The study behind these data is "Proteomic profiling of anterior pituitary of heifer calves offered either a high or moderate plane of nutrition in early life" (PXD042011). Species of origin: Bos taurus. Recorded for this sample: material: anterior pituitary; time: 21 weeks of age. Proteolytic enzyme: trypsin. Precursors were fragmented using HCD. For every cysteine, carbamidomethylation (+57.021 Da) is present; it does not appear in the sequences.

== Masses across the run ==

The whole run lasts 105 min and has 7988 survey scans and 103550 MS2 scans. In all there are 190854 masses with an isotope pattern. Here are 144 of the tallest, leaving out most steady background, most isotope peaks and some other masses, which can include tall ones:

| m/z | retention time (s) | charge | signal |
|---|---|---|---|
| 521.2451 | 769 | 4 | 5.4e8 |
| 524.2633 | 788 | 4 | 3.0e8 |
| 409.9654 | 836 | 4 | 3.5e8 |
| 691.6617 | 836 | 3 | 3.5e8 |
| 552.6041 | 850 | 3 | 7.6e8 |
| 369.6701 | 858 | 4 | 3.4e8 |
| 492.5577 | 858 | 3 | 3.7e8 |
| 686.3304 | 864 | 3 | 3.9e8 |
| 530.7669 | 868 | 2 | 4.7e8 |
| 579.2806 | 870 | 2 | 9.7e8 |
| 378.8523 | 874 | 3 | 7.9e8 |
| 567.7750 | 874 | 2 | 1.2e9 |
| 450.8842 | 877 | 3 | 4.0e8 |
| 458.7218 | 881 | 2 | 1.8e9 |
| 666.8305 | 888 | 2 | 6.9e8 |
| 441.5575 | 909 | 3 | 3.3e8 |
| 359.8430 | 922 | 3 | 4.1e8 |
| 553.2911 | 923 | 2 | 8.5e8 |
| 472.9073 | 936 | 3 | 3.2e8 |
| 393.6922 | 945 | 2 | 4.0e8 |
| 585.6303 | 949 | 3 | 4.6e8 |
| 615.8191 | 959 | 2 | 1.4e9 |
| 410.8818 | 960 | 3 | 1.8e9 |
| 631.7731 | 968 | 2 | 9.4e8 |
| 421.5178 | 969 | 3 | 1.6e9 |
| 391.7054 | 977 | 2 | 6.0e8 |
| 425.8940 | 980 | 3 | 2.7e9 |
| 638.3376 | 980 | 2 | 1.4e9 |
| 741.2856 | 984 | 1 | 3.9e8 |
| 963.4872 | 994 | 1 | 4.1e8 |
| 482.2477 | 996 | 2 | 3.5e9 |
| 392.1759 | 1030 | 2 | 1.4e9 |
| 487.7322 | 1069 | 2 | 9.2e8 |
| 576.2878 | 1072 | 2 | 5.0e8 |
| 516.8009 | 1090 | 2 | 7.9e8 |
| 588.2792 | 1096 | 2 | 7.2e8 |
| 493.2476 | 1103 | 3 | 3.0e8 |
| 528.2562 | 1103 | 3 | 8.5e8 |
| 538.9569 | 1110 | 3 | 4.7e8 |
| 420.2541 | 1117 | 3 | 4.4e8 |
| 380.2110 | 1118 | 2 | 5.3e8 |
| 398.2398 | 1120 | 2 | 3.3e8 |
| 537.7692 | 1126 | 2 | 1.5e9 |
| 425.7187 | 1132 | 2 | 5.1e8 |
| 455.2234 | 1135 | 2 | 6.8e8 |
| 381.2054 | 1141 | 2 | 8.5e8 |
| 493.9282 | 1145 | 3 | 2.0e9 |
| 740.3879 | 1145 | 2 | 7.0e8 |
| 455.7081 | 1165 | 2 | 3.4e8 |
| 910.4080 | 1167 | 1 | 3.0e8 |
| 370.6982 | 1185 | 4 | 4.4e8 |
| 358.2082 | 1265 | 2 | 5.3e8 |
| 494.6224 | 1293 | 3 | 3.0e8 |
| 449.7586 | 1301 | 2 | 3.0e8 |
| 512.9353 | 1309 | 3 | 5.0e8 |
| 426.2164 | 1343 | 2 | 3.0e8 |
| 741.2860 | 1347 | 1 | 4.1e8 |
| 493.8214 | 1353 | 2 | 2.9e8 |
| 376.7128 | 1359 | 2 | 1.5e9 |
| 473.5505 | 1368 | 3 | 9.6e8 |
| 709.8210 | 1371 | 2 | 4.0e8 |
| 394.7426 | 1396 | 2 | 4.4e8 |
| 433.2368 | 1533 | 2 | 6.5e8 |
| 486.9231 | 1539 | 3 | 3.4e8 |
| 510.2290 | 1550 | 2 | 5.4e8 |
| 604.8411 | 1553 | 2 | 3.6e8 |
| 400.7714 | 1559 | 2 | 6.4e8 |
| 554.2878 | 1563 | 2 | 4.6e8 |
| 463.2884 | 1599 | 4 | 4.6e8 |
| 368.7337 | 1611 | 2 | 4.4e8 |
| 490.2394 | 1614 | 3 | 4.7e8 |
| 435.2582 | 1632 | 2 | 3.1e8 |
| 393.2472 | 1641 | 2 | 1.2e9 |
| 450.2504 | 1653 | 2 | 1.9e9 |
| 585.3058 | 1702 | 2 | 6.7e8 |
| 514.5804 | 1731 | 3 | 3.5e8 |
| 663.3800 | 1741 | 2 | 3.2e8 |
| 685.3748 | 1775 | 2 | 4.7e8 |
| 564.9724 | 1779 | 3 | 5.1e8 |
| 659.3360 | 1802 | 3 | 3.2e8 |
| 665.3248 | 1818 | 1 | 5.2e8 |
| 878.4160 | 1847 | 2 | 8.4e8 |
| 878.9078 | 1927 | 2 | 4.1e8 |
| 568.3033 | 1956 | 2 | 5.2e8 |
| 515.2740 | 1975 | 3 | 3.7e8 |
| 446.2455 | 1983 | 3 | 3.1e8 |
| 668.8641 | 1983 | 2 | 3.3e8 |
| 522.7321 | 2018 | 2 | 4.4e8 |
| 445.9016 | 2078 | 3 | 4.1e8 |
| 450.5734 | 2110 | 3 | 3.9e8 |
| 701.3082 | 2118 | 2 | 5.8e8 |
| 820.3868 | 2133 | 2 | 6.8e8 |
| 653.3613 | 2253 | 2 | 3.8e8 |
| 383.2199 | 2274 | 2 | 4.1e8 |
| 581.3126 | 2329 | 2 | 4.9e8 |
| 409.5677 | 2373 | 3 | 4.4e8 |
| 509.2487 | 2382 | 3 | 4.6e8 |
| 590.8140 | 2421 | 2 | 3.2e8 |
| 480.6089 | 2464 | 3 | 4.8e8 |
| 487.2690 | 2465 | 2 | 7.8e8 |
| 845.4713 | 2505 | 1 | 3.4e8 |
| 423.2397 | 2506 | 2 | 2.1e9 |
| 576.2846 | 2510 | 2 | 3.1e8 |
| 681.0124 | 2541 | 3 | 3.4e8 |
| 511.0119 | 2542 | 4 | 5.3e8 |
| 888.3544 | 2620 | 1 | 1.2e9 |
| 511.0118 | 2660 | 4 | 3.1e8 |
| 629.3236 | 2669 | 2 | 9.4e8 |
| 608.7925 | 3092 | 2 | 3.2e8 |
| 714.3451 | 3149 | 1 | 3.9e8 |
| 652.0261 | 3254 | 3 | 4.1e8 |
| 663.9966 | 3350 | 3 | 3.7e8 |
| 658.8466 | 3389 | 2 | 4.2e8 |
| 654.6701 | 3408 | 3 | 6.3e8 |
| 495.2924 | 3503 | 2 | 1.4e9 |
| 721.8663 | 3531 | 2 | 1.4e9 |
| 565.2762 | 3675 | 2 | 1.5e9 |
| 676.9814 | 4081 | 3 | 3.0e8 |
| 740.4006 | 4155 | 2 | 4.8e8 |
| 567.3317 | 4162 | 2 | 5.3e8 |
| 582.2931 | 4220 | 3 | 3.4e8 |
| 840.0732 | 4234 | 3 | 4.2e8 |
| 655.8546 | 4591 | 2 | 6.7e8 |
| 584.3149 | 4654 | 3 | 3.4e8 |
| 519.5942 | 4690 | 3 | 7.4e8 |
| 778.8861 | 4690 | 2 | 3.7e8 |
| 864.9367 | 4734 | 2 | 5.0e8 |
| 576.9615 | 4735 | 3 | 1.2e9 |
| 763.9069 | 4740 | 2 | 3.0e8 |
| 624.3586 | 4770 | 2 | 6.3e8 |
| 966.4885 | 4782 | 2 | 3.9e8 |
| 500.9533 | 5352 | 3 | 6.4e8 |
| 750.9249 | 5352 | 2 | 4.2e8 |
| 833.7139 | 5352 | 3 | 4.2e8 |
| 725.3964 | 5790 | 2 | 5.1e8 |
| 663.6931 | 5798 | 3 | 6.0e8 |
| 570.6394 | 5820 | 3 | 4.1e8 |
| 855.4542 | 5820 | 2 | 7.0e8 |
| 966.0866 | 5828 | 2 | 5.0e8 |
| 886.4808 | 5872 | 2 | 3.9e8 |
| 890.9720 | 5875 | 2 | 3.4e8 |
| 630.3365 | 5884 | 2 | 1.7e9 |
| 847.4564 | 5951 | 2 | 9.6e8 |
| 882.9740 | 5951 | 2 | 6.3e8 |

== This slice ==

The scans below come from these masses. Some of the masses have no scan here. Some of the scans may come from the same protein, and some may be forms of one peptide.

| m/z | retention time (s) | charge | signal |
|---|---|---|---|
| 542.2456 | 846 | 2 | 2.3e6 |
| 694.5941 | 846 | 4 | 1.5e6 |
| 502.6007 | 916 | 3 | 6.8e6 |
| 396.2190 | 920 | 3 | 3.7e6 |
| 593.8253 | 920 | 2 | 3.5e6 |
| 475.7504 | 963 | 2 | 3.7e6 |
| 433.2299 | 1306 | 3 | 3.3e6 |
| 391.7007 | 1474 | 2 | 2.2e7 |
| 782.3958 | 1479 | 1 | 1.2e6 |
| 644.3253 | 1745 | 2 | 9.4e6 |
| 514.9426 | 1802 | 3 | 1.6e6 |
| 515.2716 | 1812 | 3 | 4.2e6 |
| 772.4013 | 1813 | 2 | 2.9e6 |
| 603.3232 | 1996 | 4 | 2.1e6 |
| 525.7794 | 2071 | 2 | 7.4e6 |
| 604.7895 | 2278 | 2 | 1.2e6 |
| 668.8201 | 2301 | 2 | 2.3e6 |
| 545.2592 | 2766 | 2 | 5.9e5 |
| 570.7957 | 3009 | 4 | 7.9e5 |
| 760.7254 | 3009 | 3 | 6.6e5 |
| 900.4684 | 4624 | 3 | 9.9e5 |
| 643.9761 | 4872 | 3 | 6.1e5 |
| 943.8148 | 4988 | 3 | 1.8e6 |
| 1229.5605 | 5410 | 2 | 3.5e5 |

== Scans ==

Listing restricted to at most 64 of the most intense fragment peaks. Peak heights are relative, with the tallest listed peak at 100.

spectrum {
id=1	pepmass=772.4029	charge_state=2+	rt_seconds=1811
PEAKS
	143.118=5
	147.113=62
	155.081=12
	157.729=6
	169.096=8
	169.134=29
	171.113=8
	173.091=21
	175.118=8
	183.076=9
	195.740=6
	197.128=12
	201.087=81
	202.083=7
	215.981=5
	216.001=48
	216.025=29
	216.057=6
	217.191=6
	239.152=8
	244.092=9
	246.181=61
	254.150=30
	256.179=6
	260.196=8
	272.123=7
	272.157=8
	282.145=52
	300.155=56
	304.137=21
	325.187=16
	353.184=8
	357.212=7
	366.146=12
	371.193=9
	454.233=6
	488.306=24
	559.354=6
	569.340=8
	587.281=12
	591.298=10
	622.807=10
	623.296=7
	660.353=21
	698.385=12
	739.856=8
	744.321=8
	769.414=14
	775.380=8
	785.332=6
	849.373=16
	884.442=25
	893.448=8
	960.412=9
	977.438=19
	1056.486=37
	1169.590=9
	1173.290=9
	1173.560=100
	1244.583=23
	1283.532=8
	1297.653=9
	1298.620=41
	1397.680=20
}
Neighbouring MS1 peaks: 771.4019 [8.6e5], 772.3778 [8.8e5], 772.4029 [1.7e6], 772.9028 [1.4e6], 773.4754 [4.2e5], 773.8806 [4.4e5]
Annotated peaks:
147.113  y1+
246.181  y2+
488.306  y4+
660.353  y6+
775.380  y7+
256.179  b2+
569.340  b5+
698.385  b6+
769.414  b7+
884.442  b8+
1056.486  b10+
1169.590  b11+
1298.620  b12+
1397.680  b13+
357.212  y3-H2O+
239.152  b2-NH3+
244.092  internal AN(deam)G
Peptide candidates:
  VRALEEAN(deam)GDLEVK, very strong, 99%
Protein: Keratin, type I cytoskeletal 19 (KRT19, P08728) (or a close relative)

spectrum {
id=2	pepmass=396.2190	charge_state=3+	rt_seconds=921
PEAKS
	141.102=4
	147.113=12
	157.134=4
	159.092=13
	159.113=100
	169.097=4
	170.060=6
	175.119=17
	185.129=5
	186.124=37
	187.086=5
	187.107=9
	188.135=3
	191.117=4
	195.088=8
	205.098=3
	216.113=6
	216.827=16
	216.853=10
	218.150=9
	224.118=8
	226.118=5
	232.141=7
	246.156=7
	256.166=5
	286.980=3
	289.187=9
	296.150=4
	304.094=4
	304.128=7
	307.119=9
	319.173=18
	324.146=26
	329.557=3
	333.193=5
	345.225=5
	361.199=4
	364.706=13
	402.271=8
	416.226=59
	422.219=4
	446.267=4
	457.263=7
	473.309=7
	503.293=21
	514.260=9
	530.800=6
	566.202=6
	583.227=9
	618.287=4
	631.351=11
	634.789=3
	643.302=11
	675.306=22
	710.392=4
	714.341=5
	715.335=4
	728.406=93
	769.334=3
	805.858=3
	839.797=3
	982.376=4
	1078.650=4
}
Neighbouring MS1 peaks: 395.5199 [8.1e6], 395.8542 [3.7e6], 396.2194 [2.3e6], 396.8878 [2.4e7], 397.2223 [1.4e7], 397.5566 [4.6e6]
Annotated peaks:
147.113  y1+
218.150  y2+
289.187  y3+
402.271  y4+
473.309  y5+
514.260  b4+
643.302  b5+
714.341  b6+
Peptide candidates:
  VREEEAALAAK, strong, 90%
Protein: Periplakin (PPL, F1N2K8)
Another precursor seems to contribute: GAFGKPQGTVAR [z=3] - y1+ 175.119, y2+ 246.156, y3+ 345.225, y5+ 503.293, y6+ 631.351, y7+ 728.406

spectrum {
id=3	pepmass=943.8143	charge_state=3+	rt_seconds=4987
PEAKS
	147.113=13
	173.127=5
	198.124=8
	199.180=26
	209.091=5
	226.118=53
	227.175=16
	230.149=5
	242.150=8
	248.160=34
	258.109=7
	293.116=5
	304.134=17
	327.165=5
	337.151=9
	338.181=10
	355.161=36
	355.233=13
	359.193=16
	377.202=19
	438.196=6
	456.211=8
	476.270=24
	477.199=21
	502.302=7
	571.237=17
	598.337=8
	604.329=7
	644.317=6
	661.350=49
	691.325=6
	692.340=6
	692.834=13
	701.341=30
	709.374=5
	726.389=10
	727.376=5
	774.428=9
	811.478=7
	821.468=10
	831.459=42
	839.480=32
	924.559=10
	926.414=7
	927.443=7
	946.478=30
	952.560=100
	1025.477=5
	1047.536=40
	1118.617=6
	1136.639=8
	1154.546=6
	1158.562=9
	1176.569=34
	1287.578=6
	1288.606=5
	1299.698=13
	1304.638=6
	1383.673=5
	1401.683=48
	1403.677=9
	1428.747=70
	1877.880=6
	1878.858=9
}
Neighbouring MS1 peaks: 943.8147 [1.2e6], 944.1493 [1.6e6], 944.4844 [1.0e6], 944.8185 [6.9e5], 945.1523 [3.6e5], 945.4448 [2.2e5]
Annotated peaks:
147.113  y1+
248.160  y2+
377.202  y3+
476.270  y4+
604.329  y5+
661.350  y6+
774.428  y7+
831.459  y8+
946.478  y9+
1047.536  y10+
1176.569  y11+
1304.638  y12+
1401.683  y13+
701.341  y13++
1877.880  y17+
227.175  b2+
355.233  b3+
502.302  b4+
839.480  b7+
952.560  b8+
1136.639  b10+
1299.698  b11+
1428.747  b12+
230.149  y2-H2O+
359.193  y3-H2O+
644.317  y6-NH3+
1158.562  y11-H2O+
1383.673  y13-H2O+
692.340  y13-H2O++
692.834  y13-NH3++
821.468  b7-H2O+
199.180  a2+
811.478  a7+
924.559  a8+
198.124  internal PQ-CO
226.118  internal PQ
242.150  internal LQ
258.109  internal QE
337.151  internal EPQ-H2O
338.181  internal LSH
355.161  internal EPQ
456.211  internal PQET
477.199  internal PSYE
571.237  internal PQETD
Peptide candidates:
  LLQFLSHIPSYEPQETDGLGQVETK, very strong, 99%
Protein: Periplakin (PPL, F1N2K8)

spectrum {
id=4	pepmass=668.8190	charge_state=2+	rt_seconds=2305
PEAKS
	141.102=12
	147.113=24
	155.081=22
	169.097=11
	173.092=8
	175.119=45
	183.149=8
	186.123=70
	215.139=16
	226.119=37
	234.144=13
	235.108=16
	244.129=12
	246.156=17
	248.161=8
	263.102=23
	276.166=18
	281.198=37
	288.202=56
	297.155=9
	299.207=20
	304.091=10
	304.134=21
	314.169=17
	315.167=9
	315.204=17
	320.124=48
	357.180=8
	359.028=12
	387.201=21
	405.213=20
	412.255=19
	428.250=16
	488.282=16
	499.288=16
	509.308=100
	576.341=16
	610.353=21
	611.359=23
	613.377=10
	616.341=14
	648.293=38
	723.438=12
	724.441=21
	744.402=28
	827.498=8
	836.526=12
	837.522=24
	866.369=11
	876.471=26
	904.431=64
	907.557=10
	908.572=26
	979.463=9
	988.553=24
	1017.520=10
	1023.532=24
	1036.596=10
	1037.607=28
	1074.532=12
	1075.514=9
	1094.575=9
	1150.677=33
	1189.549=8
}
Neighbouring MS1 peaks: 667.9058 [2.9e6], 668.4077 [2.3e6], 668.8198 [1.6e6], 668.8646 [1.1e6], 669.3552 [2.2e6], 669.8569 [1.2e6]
Annotated peaks:
175.119  y1+
288.202  y2+
488.282  y4+
616.341  y5+
744.402  y6+
904.431  y7+
1017.520  y8+
1074.532  y9+
1189.549  y10+
263.102  b2+
320.124  b3+
235.108  a2+
314.169  internal AEL
Peptide candidates:
  FDGLCQQAELR, very strong, 99%
Protein: Periplakin (PPL, F1N2K8)
Another precursor seems to contribute: ATAAFSNVGTAISK [z=2] - y1+ 147.113, b2+ 173.092, y2+ 234.144, b3+ 244.129, b4+ 315.167, y9+ 876.471, y11+ 1094.575

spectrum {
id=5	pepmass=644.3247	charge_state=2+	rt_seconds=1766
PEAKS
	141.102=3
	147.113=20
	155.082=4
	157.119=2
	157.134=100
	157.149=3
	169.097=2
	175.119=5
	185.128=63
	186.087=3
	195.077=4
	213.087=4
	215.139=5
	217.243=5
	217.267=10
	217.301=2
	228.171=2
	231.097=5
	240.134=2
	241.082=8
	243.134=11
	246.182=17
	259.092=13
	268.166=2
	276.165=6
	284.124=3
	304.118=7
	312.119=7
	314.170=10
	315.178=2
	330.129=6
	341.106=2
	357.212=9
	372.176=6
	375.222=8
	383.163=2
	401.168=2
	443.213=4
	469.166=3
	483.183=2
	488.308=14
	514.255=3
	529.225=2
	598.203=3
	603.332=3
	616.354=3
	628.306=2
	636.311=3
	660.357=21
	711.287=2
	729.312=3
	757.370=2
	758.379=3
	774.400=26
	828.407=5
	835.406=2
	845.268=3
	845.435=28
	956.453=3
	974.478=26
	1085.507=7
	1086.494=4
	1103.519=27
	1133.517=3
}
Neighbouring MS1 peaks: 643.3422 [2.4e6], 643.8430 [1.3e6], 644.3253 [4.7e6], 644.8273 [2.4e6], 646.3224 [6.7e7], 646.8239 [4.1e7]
Compared with scan 1, this peptide measures about 256.16 Da lighter. Recurring here: scan 1's y1+, y2+, y4+ and y6+.
Annotated peaks:
147.113  y1+
246.182  y2+
375.222  y3+
488.308  y4+
603.332  y5+
660.357  y6+
774.400  y7+
845.435  y8+
974.478  y9+
1103.519  y10+
185.128  b2+
314.170  b3+
443.213  b4+
514.255  b5+
228.171  y2-H2O+
357.212  y3-H2O+
757.370  y7-NH3+
828.407  y8-NH3+
1085.507  y10-H2O+
1086.494  y10-NH3+
157.134  a2+
186.087  internal AN
215.139  internal LE-CO
231.097  internal EE-CO
241.082  internal EE-H2O
243.134  internal LE
259.092  internal EE
312.119  internal EEA-H2O
330.129  internal EEA
372.176  internal LEE
Peptide candidates:
  ALEEANGDLEVK, very strong, 99%
Protein: Keratin, type I cytoskeletal 19 (KRT19, P08728) (or a close relative)

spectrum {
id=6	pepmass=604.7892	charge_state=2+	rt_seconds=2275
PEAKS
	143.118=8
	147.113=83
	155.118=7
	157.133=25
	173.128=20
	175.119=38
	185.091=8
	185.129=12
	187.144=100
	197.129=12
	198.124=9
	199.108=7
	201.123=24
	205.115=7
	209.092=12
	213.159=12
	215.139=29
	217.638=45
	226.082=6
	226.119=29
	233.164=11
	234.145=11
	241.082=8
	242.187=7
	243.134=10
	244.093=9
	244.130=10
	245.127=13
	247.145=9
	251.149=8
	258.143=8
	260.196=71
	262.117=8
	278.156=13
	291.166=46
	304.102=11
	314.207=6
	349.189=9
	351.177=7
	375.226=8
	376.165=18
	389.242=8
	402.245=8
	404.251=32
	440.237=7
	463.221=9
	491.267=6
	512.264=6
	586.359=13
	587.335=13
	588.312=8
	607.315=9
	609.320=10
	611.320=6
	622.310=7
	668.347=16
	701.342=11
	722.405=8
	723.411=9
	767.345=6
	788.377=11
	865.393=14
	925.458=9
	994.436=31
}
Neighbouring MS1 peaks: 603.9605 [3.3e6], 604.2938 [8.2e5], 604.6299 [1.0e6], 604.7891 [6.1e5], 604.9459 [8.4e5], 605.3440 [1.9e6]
Annotated peaks:
147.113  y1+
389.242  y3+
607.315  y5+
865.393  y7+
994.436  y8+
215.139  b2+
258.143  y2-H2O+
197.129  b2-H2O+
187.144  a2+
Peptide candidates:
  TLEEEMSLEK, very strong, 98%
Protein: Synaptojanin-1 (SYNJ1, O18964)

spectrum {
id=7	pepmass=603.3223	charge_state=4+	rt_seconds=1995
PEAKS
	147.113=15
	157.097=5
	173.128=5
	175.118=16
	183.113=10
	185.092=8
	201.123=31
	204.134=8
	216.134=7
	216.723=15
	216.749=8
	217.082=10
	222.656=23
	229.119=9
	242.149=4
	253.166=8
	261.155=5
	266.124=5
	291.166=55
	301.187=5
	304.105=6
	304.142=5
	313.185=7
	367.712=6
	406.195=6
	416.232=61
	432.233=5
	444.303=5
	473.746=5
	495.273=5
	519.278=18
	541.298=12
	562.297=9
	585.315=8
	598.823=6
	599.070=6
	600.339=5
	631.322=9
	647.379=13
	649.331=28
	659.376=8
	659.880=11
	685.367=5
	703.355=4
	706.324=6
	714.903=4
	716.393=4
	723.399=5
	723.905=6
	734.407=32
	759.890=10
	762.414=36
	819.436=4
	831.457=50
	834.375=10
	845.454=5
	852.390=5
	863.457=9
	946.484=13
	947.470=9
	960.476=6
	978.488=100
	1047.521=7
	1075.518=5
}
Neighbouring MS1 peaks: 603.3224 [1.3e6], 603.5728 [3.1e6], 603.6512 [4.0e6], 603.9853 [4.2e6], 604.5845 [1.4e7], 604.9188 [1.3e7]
Annotated peaks:
175.118  y1+
444.303  y3+
222.656  y3++
495.273  y8++
659.376  y11++
723.399  y12++
685.367  y17+++
229.119  b2+
852.390  b8+
714.903  y12-NH3++
706.324  b7-H2O+
834.375  b8-H2O+
947.470  b9-H2O+
1075.518  b10-H2O+
201.123  a2+
598.823  precursor-H2O++++
599.070  precursor-NH3++++
659.880  y11++ 13C
723.905  y12++ 13C
Peptide candidates:
  EVAGHTEQLQISKTEVTDLRR, strong, 90%
Protein: Keratin, type I cytoskeletal 19 (KRT19, P08728) (or a close relative)

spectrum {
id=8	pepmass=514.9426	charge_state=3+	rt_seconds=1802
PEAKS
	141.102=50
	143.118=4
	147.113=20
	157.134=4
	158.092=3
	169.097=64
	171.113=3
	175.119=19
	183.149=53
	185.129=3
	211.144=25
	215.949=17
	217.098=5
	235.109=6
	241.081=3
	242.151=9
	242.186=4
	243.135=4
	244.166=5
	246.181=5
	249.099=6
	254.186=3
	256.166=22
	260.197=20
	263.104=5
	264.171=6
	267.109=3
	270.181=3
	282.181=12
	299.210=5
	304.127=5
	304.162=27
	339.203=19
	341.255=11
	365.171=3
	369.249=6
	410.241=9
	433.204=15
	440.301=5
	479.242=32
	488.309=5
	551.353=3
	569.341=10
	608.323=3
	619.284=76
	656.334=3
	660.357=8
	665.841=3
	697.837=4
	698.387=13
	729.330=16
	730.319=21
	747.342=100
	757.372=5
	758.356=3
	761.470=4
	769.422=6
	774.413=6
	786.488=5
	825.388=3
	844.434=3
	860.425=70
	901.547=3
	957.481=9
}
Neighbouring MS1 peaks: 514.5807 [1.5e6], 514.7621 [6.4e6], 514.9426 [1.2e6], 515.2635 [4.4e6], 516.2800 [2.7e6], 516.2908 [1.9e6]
Against scan 1, this peptide measures about 0.99 Da lighter. Shared peaks include that scan's b5+, b6+, b7+, y1+, y2+, y4+ and y6+.
Annotated peaks:
147.113  y1+
246.181  y2+
488.309  y4+
660.357  y6+
774.413  y7+
440.301  b4+
569.341  b5+
698.387  b6+
769.422  b7+
757.372  y7-NH3+
Peptide candidates:
  VRALEEANGDLEVK, strong, 90%
Protein: Keratin, type I cytoskeletal 19 (KRT19, P08728) (or a close relative)
Another precursor seems to contribute: APIQWEER [z=2] - b2+ 169.097, y1+ 175.119, b3+ 282.181, y2+ 304.162, b4+ 410.241, y3+ 433.204, y4+ 619.284, y5+ 747.342, y6+ 860.425, y7+ 957.481

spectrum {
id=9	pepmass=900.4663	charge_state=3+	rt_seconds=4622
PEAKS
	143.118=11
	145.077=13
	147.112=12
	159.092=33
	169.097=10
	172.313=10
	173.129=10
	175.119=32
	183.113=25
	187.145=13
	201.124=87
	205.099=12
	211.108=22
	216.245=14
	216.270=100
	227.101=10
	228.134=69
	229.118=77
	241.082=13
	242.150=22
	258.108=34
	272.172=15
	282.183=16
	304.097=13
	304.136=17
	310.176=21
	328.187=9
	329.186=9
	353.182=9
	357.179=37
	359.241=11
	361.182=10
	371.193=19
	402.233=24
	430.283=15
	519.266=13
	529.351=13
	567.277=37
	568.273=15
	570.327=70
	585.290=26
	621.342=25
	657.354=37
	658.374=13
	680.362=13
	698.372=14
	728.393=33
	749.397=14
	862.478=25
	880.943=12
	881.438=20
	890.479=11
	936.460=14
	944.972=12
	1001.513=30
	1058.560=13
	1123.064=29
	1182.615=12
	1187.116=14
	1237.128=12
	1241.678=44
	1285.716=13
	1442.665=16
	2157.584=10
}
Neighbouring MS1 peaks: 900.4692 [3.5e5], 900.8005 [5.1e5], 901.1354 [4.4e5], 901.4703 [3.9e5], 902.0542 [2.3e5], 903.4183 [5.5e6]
Annotated peaks:
175.119  y1+
359.241  y3+
430.283  y4+
529.351  y5+
1241.678  y11+
621.342  y11++
880.943  y15++
944.972  y16++
1001.513  y17++
229.118  b2+
328.187  b3+
585.290  b5+
698.372  b6+
936.460  y16-NH3++
211.108  b2-H2O+
310.176  b3-H2O+
567.277  b5-H2O+
680.362  b6-H2O+
201.124  a2+
242.150  internal VAA
353.182  internal QEI-H2O
357.179  internal VQE
371.193  internal QEI
881.438  y15++ 13C
Peptide candidates:
  EVVQEILQFQEDPQTKEEVAALR, very strong, 99%
Protein: Periplakin (PPL, F1N2K8)

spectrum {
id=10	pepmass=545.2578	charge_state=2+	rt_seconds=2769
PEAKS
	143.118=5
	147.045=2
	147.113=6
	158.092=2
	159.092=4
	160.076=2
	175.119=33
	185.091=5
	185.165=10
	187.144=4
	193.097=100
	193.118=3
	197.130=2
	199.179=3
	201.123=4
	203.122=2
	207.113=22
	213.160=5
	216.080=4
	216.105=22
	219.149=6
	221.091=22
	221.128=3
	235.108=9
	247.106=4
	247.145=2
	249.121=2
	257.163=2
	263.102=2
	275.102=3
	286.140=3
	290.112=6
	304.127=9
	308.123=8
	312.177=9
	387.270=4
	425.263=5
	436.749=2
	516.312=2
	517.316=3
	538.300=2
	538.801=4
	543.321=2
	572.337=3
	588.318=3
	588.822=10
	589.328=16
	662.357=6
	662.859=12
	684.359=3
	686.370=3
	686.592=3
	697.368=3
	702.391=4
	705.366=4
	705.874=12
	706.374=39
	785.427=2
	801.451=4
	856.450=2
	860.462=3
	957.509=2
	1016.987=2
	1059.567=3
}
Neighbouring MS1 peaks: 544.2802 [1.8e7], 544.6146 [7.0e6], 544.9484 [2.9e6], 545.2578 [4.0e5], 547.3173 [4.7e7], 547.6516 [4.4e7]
Annotated peaks:
175.119  y1+
312.177  y2+
425.263  y3+
572.337  y4+
686.370  y5+
275.102  b2+
158.092  y1-NH3+
247.106  a2+
Peptide candidates:
  (pyro)-QYENFIHR, strong, 90%
Protein: Periplakin (PPL, F1N2K8)

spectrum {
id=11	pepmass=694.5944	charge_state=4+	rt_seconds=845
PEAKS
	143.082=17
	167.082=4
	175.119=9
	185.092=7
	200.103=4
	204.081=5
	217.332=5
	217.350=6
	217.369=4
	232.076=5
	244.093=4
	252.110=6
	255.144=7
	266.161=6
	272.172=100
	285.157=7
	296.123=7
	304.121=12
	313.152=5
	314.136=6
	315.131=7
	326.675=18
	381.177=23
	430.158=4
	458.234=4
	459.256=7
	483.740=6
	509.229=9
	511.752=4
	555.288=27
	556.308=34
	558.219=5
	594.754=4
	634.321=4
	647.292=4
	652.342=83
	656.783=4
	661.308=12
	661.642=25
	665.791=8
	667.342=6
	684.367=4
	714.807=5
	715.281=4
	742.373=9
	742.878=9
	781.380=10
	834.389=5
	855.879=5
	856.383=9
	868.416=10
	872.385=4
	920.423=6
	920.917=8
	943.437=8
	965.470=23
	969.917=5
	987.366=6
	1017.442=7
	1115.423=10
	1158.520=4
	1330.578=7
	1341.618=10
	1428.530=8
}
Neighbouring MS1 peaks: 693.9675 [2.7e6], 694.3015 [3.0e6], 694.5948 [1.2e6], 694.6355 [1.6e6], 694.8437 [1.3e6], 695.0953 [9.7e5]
Annotated peaks:
459.256  y5+
556.308  y6+
684.367  y7+
943.437  y10+
1341.618  y14+
266.161  b2+
511.752  b9++
834.389  b25+++
667.342  y7-NH3+
781.380  y8-H2O+
Peptide candidates:
  HKPEATTQEAAAAKPEATSGDQPPSAGK, strong, 90%
Protein: MYB binding protein 1a (MYBBP1A, E1BKX3)

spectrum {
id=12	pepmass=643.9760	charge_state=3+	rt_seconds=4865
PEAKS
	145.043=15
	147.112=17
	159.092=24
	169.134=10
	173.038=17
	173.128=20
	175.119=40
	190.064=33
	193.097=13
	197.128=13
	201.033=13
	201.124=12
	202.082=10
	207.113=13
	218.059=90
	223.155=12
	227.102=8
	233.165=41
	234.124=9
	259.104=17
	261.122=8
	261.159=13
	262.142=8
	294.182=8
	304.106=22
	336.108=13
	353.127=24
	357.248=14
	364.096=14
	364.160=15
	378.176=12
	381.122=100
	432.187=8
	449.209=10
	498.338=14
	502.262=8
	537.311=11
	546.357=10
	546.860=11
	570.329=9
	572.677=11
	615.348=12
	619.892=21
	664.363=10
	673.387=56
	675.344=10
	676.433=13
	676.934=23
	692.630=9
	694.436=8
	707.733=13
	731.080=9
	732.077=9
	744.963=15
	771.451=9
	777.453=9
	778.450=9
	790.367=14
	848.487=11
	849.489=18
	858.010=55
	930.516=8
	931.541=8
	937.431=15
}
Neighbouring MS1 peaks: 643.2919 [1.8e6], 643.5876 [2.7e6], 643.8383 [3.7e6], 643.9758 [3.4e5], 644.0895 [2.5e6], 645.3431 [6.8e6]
Annotated peaks:
175.119  y1+
675.344  y6+
790.367  y7+
937.431  y8+
261.159  b2+
233.165  a2+
Peptide candidates:
  FLDYGIFHFDGSEVQR, strong, 90%
Protein: Synaptojanin-1 (SYNJ1, O18964)

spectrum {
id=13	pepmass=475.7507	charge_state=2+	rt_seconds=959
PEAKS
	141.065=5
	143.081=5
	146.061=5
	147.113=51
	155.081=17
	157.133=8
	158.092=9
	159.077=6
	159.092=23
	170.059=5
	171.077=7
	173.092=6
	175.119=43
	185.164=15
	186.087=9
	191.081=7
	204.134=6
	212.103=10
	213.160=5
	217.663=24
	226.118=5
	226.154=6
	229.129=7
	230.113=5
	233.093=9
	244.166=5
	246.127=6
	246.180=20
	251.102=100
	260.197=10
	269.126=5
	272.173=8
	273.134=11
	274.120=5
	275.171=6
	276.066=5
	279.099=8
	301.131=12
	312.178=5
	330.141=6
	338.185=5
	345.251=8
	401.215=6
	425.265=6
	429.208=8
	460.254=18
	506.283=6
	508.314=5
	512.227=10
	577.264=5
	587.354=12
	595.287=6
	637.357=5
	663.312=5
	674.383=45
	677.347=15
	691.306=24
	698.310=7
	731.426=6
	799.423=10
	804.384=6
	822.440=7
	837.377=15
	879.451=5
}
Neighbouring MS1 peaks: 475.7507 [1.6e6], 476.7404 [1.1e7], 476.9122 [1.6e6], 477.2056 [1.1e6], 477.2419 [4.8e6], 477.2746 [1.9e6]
Annotated peaks:
147.113  y1+
246.180  y2+
345.251  y3+
508.314  y4+
637.357  y5+
822.440  y7+
879.451  y8+
186.087  b3+
804.384  b8+
158.092  a3+
Peptide candidates:
  AGGQEYVVK, very strong, 99%
Protein: Periplakin (PPL, F1N2K8)

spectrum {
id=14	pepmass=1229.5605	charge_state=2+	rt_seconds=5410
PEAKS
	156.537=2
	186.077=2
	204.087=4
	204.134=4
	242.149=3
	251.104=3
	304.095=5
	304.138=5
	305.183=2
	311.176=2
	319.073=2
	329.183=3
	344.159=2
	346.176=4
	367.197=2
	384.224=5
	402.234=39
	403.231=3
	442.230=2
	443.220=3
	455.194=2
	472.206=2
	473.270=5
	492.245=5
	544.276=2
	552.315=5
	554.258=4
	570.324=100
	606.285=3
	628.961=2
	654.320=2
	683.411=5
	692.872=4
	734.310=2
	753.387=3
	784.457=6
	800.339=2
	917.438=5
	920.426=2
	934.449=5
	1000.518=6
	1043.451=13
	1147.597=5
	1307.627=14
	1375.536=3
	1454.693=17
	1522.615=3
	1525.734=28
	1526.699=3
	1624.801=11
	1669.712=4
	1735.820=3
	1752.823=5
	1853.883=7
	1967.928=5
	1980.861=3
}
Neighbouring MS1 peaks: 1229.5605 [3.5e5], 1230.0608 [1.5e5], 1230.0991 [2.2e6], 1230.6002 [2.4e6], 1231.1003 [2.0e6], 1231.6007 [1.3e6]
Annotated peaks:
734.310  y6+
1043.451  y9+
1375.536  y12+
1522.615  y13+
1669.712  y14+
1980.861  y17+
Peptide candidates:
  YNLSPTIFFCATPPDDGNLCR, strong, 90%
Protein: Sorbitol dehydrogenase (SORD, Q58D31)

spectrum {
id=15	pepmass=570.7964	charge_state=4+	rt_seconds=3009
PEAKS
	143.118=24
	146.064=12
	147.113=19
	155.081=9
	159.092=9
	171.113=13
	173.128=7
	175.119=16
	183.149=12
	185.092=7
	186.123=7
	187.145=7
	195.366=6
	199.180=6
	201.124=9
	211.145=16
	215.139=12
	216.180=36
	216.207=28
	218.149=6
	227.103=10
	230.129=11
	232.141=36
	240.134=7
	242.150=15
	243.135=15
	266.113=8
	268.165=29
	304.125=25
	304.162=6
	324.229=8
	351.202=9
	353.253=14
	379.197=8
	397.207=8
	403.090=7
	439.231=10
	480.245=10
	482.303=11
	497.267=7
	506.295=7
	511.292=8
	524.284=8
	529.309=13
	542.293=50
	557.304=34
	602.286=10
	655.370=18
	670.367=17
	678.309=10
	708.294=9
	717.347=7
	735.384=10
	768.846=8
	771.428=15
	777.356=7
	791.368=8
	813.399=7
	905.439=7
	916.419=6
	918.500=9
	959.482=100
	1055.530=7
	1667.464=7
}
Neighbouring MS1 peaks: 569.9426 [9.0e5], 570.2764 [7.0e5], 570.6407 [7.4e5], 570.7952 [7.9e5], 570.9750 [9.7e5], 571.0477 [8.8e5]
Annotated peaks:
175.119  y1+
232.141  y2+
557.304  y5+
771.428  y7+
918.500  y8+
813.399  y14++
542.293  b5+
397.207  b4-NH3+
524.284  b5-H2O+
324.229  internal LPL
708.294  internal PESEQH
Peptide candidates:
  KPTSQIPESEQHFTLPLDGR, strong, 90%
Protein: MYB binding protein 1a (MYBBP1A, E1BKX3)

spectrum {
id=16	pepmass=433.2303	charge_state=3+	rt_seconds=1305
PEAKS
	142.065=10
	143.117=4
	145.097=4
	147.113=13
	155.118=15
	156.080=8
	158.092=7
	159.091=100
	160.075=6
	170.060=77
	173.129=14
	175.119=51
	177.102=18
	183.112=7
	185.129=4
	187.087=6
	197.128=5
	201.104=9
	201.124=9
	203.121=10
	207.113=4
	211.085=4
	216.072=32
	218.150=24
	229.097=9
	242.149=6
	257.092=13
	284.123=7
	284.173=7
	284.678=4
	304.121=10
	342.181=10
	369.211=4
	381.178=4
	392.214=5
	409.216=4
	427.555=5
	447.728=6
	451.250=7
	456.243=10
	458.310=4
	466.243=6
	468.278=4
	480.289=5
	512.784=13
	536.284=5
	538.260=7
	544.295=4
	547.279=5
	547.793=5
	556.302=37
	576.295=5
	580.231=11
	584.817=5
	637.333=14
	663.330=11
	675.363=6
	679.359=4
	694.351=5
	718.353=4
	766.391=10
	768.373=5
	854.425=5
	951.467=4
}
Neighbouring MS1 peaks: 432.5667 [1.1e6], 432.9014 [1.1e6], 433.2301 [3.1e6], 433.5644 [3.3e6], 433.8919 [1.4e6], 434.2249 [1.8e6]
Annotated peaks:
175.119  y1+
468.278  y3+
392.214  y6++
456.243  y7++
512.784  y8++
556.302  y9++
158.092  y1-NH3+
451.250  y3-NH3+
679.359  y5-NH3+
766.391  y6-NH3+
447.728  y7-NH3++
547.793  y9-NH3++
427.555  precursor-NH3+++
159.091  W immonium
Peptide candidates:
  WSLQSEVHRR, very strong, 99%
Protein: Fascin (FSCN1, Q3MHK9)

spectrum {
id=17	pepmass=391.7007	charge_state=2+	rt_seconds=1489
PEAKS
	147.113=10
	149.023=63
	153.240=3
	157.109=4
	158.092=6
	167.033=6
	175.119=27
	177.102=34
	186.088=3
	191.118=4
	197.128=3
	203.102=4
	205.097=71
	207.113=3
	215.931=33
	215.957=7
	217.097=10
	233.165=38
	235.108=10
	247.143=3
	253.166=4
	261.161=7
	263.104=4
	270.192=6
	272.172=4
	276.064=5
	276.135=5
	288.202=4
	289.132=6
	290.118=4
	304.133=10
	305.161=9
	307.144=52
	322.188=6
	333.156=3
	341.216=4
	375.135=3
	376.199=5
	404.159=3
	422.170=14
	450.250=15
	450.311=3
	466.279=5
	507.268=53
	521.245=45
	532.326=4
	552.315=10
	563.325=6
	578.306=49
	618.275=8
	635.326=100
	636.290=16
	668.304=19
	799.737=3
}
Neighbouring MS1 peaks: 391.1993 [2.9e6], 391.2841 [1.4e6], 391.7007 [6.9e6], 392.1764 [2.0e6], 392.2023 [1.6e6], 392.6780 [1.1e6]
Annotated peaks:
175.119  y1+
322.188  y2+
450.250  y4+
507.268  y5+
578.306  y6+
635.326  y7+
205.097  b2+
276.135  b3+
333.156  b4+
157.109  y1-H2O+
158.092  y1-NH3+
305.161  y2-NH3+
376.199  y3-NH3+
177.102  a2+
186.088  internal GAG
Peptide candidates:
  FGAGGAFR, very strong, 99%
Protein: Keratin, type I cytoskeletal 19 (KRT19, P08728) (or a close relative)

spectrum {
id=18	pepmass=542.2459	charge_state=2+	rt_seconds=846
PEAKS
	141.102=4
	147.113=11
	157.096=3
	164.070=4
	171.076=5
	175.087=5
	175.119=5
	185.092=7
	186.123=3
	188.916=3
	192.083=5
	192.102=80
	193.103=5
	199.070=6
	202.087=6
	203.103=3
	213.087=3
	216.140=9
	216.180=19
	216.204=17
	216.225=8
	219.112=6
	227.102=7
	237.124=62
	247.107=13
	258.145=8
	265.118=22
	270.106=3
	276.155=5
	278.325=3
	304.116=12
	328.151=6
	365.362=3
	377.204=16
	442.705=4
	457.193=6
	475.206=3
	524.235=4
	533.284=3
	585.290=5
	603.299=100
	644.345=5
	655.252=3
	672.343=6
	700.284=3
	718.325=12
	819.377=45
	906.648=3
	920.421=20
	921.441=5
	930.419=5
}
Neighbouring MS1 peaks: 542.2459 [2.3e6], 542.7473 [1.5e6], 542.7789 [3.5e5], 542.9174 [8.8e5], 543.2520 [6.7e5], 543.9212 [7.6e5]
Annotated peaks:
147.113  y1+
276.155  y2+
377.204  y3+
603.299  y5+
718.325  y6+
819.377  y7+
920.421  y8+
265.118  b2+
258.145  y2-H2O+
585.290  y5-H2O+
247.107  b2-H2O+
237.124  a2+
185.092  internal DP-CO
203.103  internal TT
213.087  internal DP
227.102  internal PE
328.151  internal PET
457.193  internal PETE
Peptide candidates:
  YTTDPETEK, very strong, 99%
Protein: Periplakin (PPL, F1N2K8)

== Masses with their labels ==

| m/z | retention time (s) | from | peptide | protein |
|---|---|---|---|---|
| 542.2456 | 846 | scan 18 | YTTDPETEK | PPL |
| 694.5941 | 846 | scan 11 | HKPEATTQEAAAAKPEATSGDQPPSAGK | MYBBP1A |
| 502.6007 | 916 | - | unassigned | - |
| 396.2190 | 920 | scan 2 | VREEEAALAAK | PPL |
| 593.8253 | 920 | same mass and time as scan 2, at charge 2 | VREEEAALAAK | PPL |
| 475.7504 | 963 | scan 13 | AGGQEYVVK | PPL |
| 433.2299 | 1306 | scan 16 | WSLQSEVHRR | FSCN1 |
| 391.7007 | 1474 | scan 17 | FGAGGAFR | KRT19 (or a close relative) |
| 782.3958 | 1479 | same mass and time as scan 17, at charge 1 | FGAGGAFR | KRT19 (or a close relative) |
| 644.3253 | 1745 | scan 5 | ALEEANGDLEVK | KRT19 (or a close relative) |
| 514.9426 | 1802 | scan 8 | VRALEEANGDLEVK | KRT19 (or a close relative) |
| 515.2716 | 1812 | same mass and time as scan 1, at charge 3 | VRALEEAN(deam)GDLEVK | KRT19 (or a close relative) |
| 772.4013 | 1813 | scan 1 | VRALEEAN(deam)GDLEVK | KRT19 (or a close relative) |
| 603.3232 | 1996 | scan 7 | EVAGHTEQLQISKTEVTDLRR | KRT19 (or a close relative) |
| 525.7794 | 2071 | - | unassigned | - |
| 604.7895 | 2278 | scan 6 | TLEEEMSLEK | SYNJ1 |
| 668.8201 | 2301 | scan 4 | FDGLCQQAELR | PPL |
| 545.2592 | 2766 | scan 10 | (pyro)-QYENFIHR | PPL |
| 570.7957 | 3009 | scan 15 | KPTSQIPESEQHFTLPLDGR | MYBBP1A |
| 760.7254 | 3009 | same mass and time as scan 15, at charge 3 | KPTSQIPESEQHFTLPLDGR | MYBBP1A |
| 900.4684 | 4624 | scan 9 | EVVQEILQFQEDPQTKEEVAALR | PPL |
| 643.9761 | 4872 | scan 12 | FLDYGIFHFDGSEVQR | SYNJ1 |
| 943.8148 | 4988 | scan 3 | LLQFLSHIPSYEPQETDGLGQVETK | PPL |
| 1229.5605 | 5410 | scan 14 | YNLSPTIFFCATPPDDGNLCR | SORD |

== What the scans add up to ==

- Scans 1, 5, 7, 8 and 17: 4 peptides of Keratin, type I cytoskeletal 19 (KRT19, P08728). These scans cover residues 25-32, 97-110 and 280-300 of its 399 residues.
- Scans 2, 3, 4, 9, 10, 13 and 18: 7 peptides of Periplakin (PPL, F1N2K8). These scans cover residues 365-372, 823-833, 854-878, 947-957, 1099-1107, 1350-1358 and 1402-1424 of its 1871 residues.
- Scans 6 and 12: 2 peptides of Synaptojanin-1 (SYNJ1, O18964). These scans cover residues 358-373 and 976-985 of its 1324 residues.
- Scans 11 and 15: 2 peptides of MYB binding protein 1a (MYBBP1A, E1BKX3). These scans cover residues 493-512 and 1201-1228 of its 1353 residues.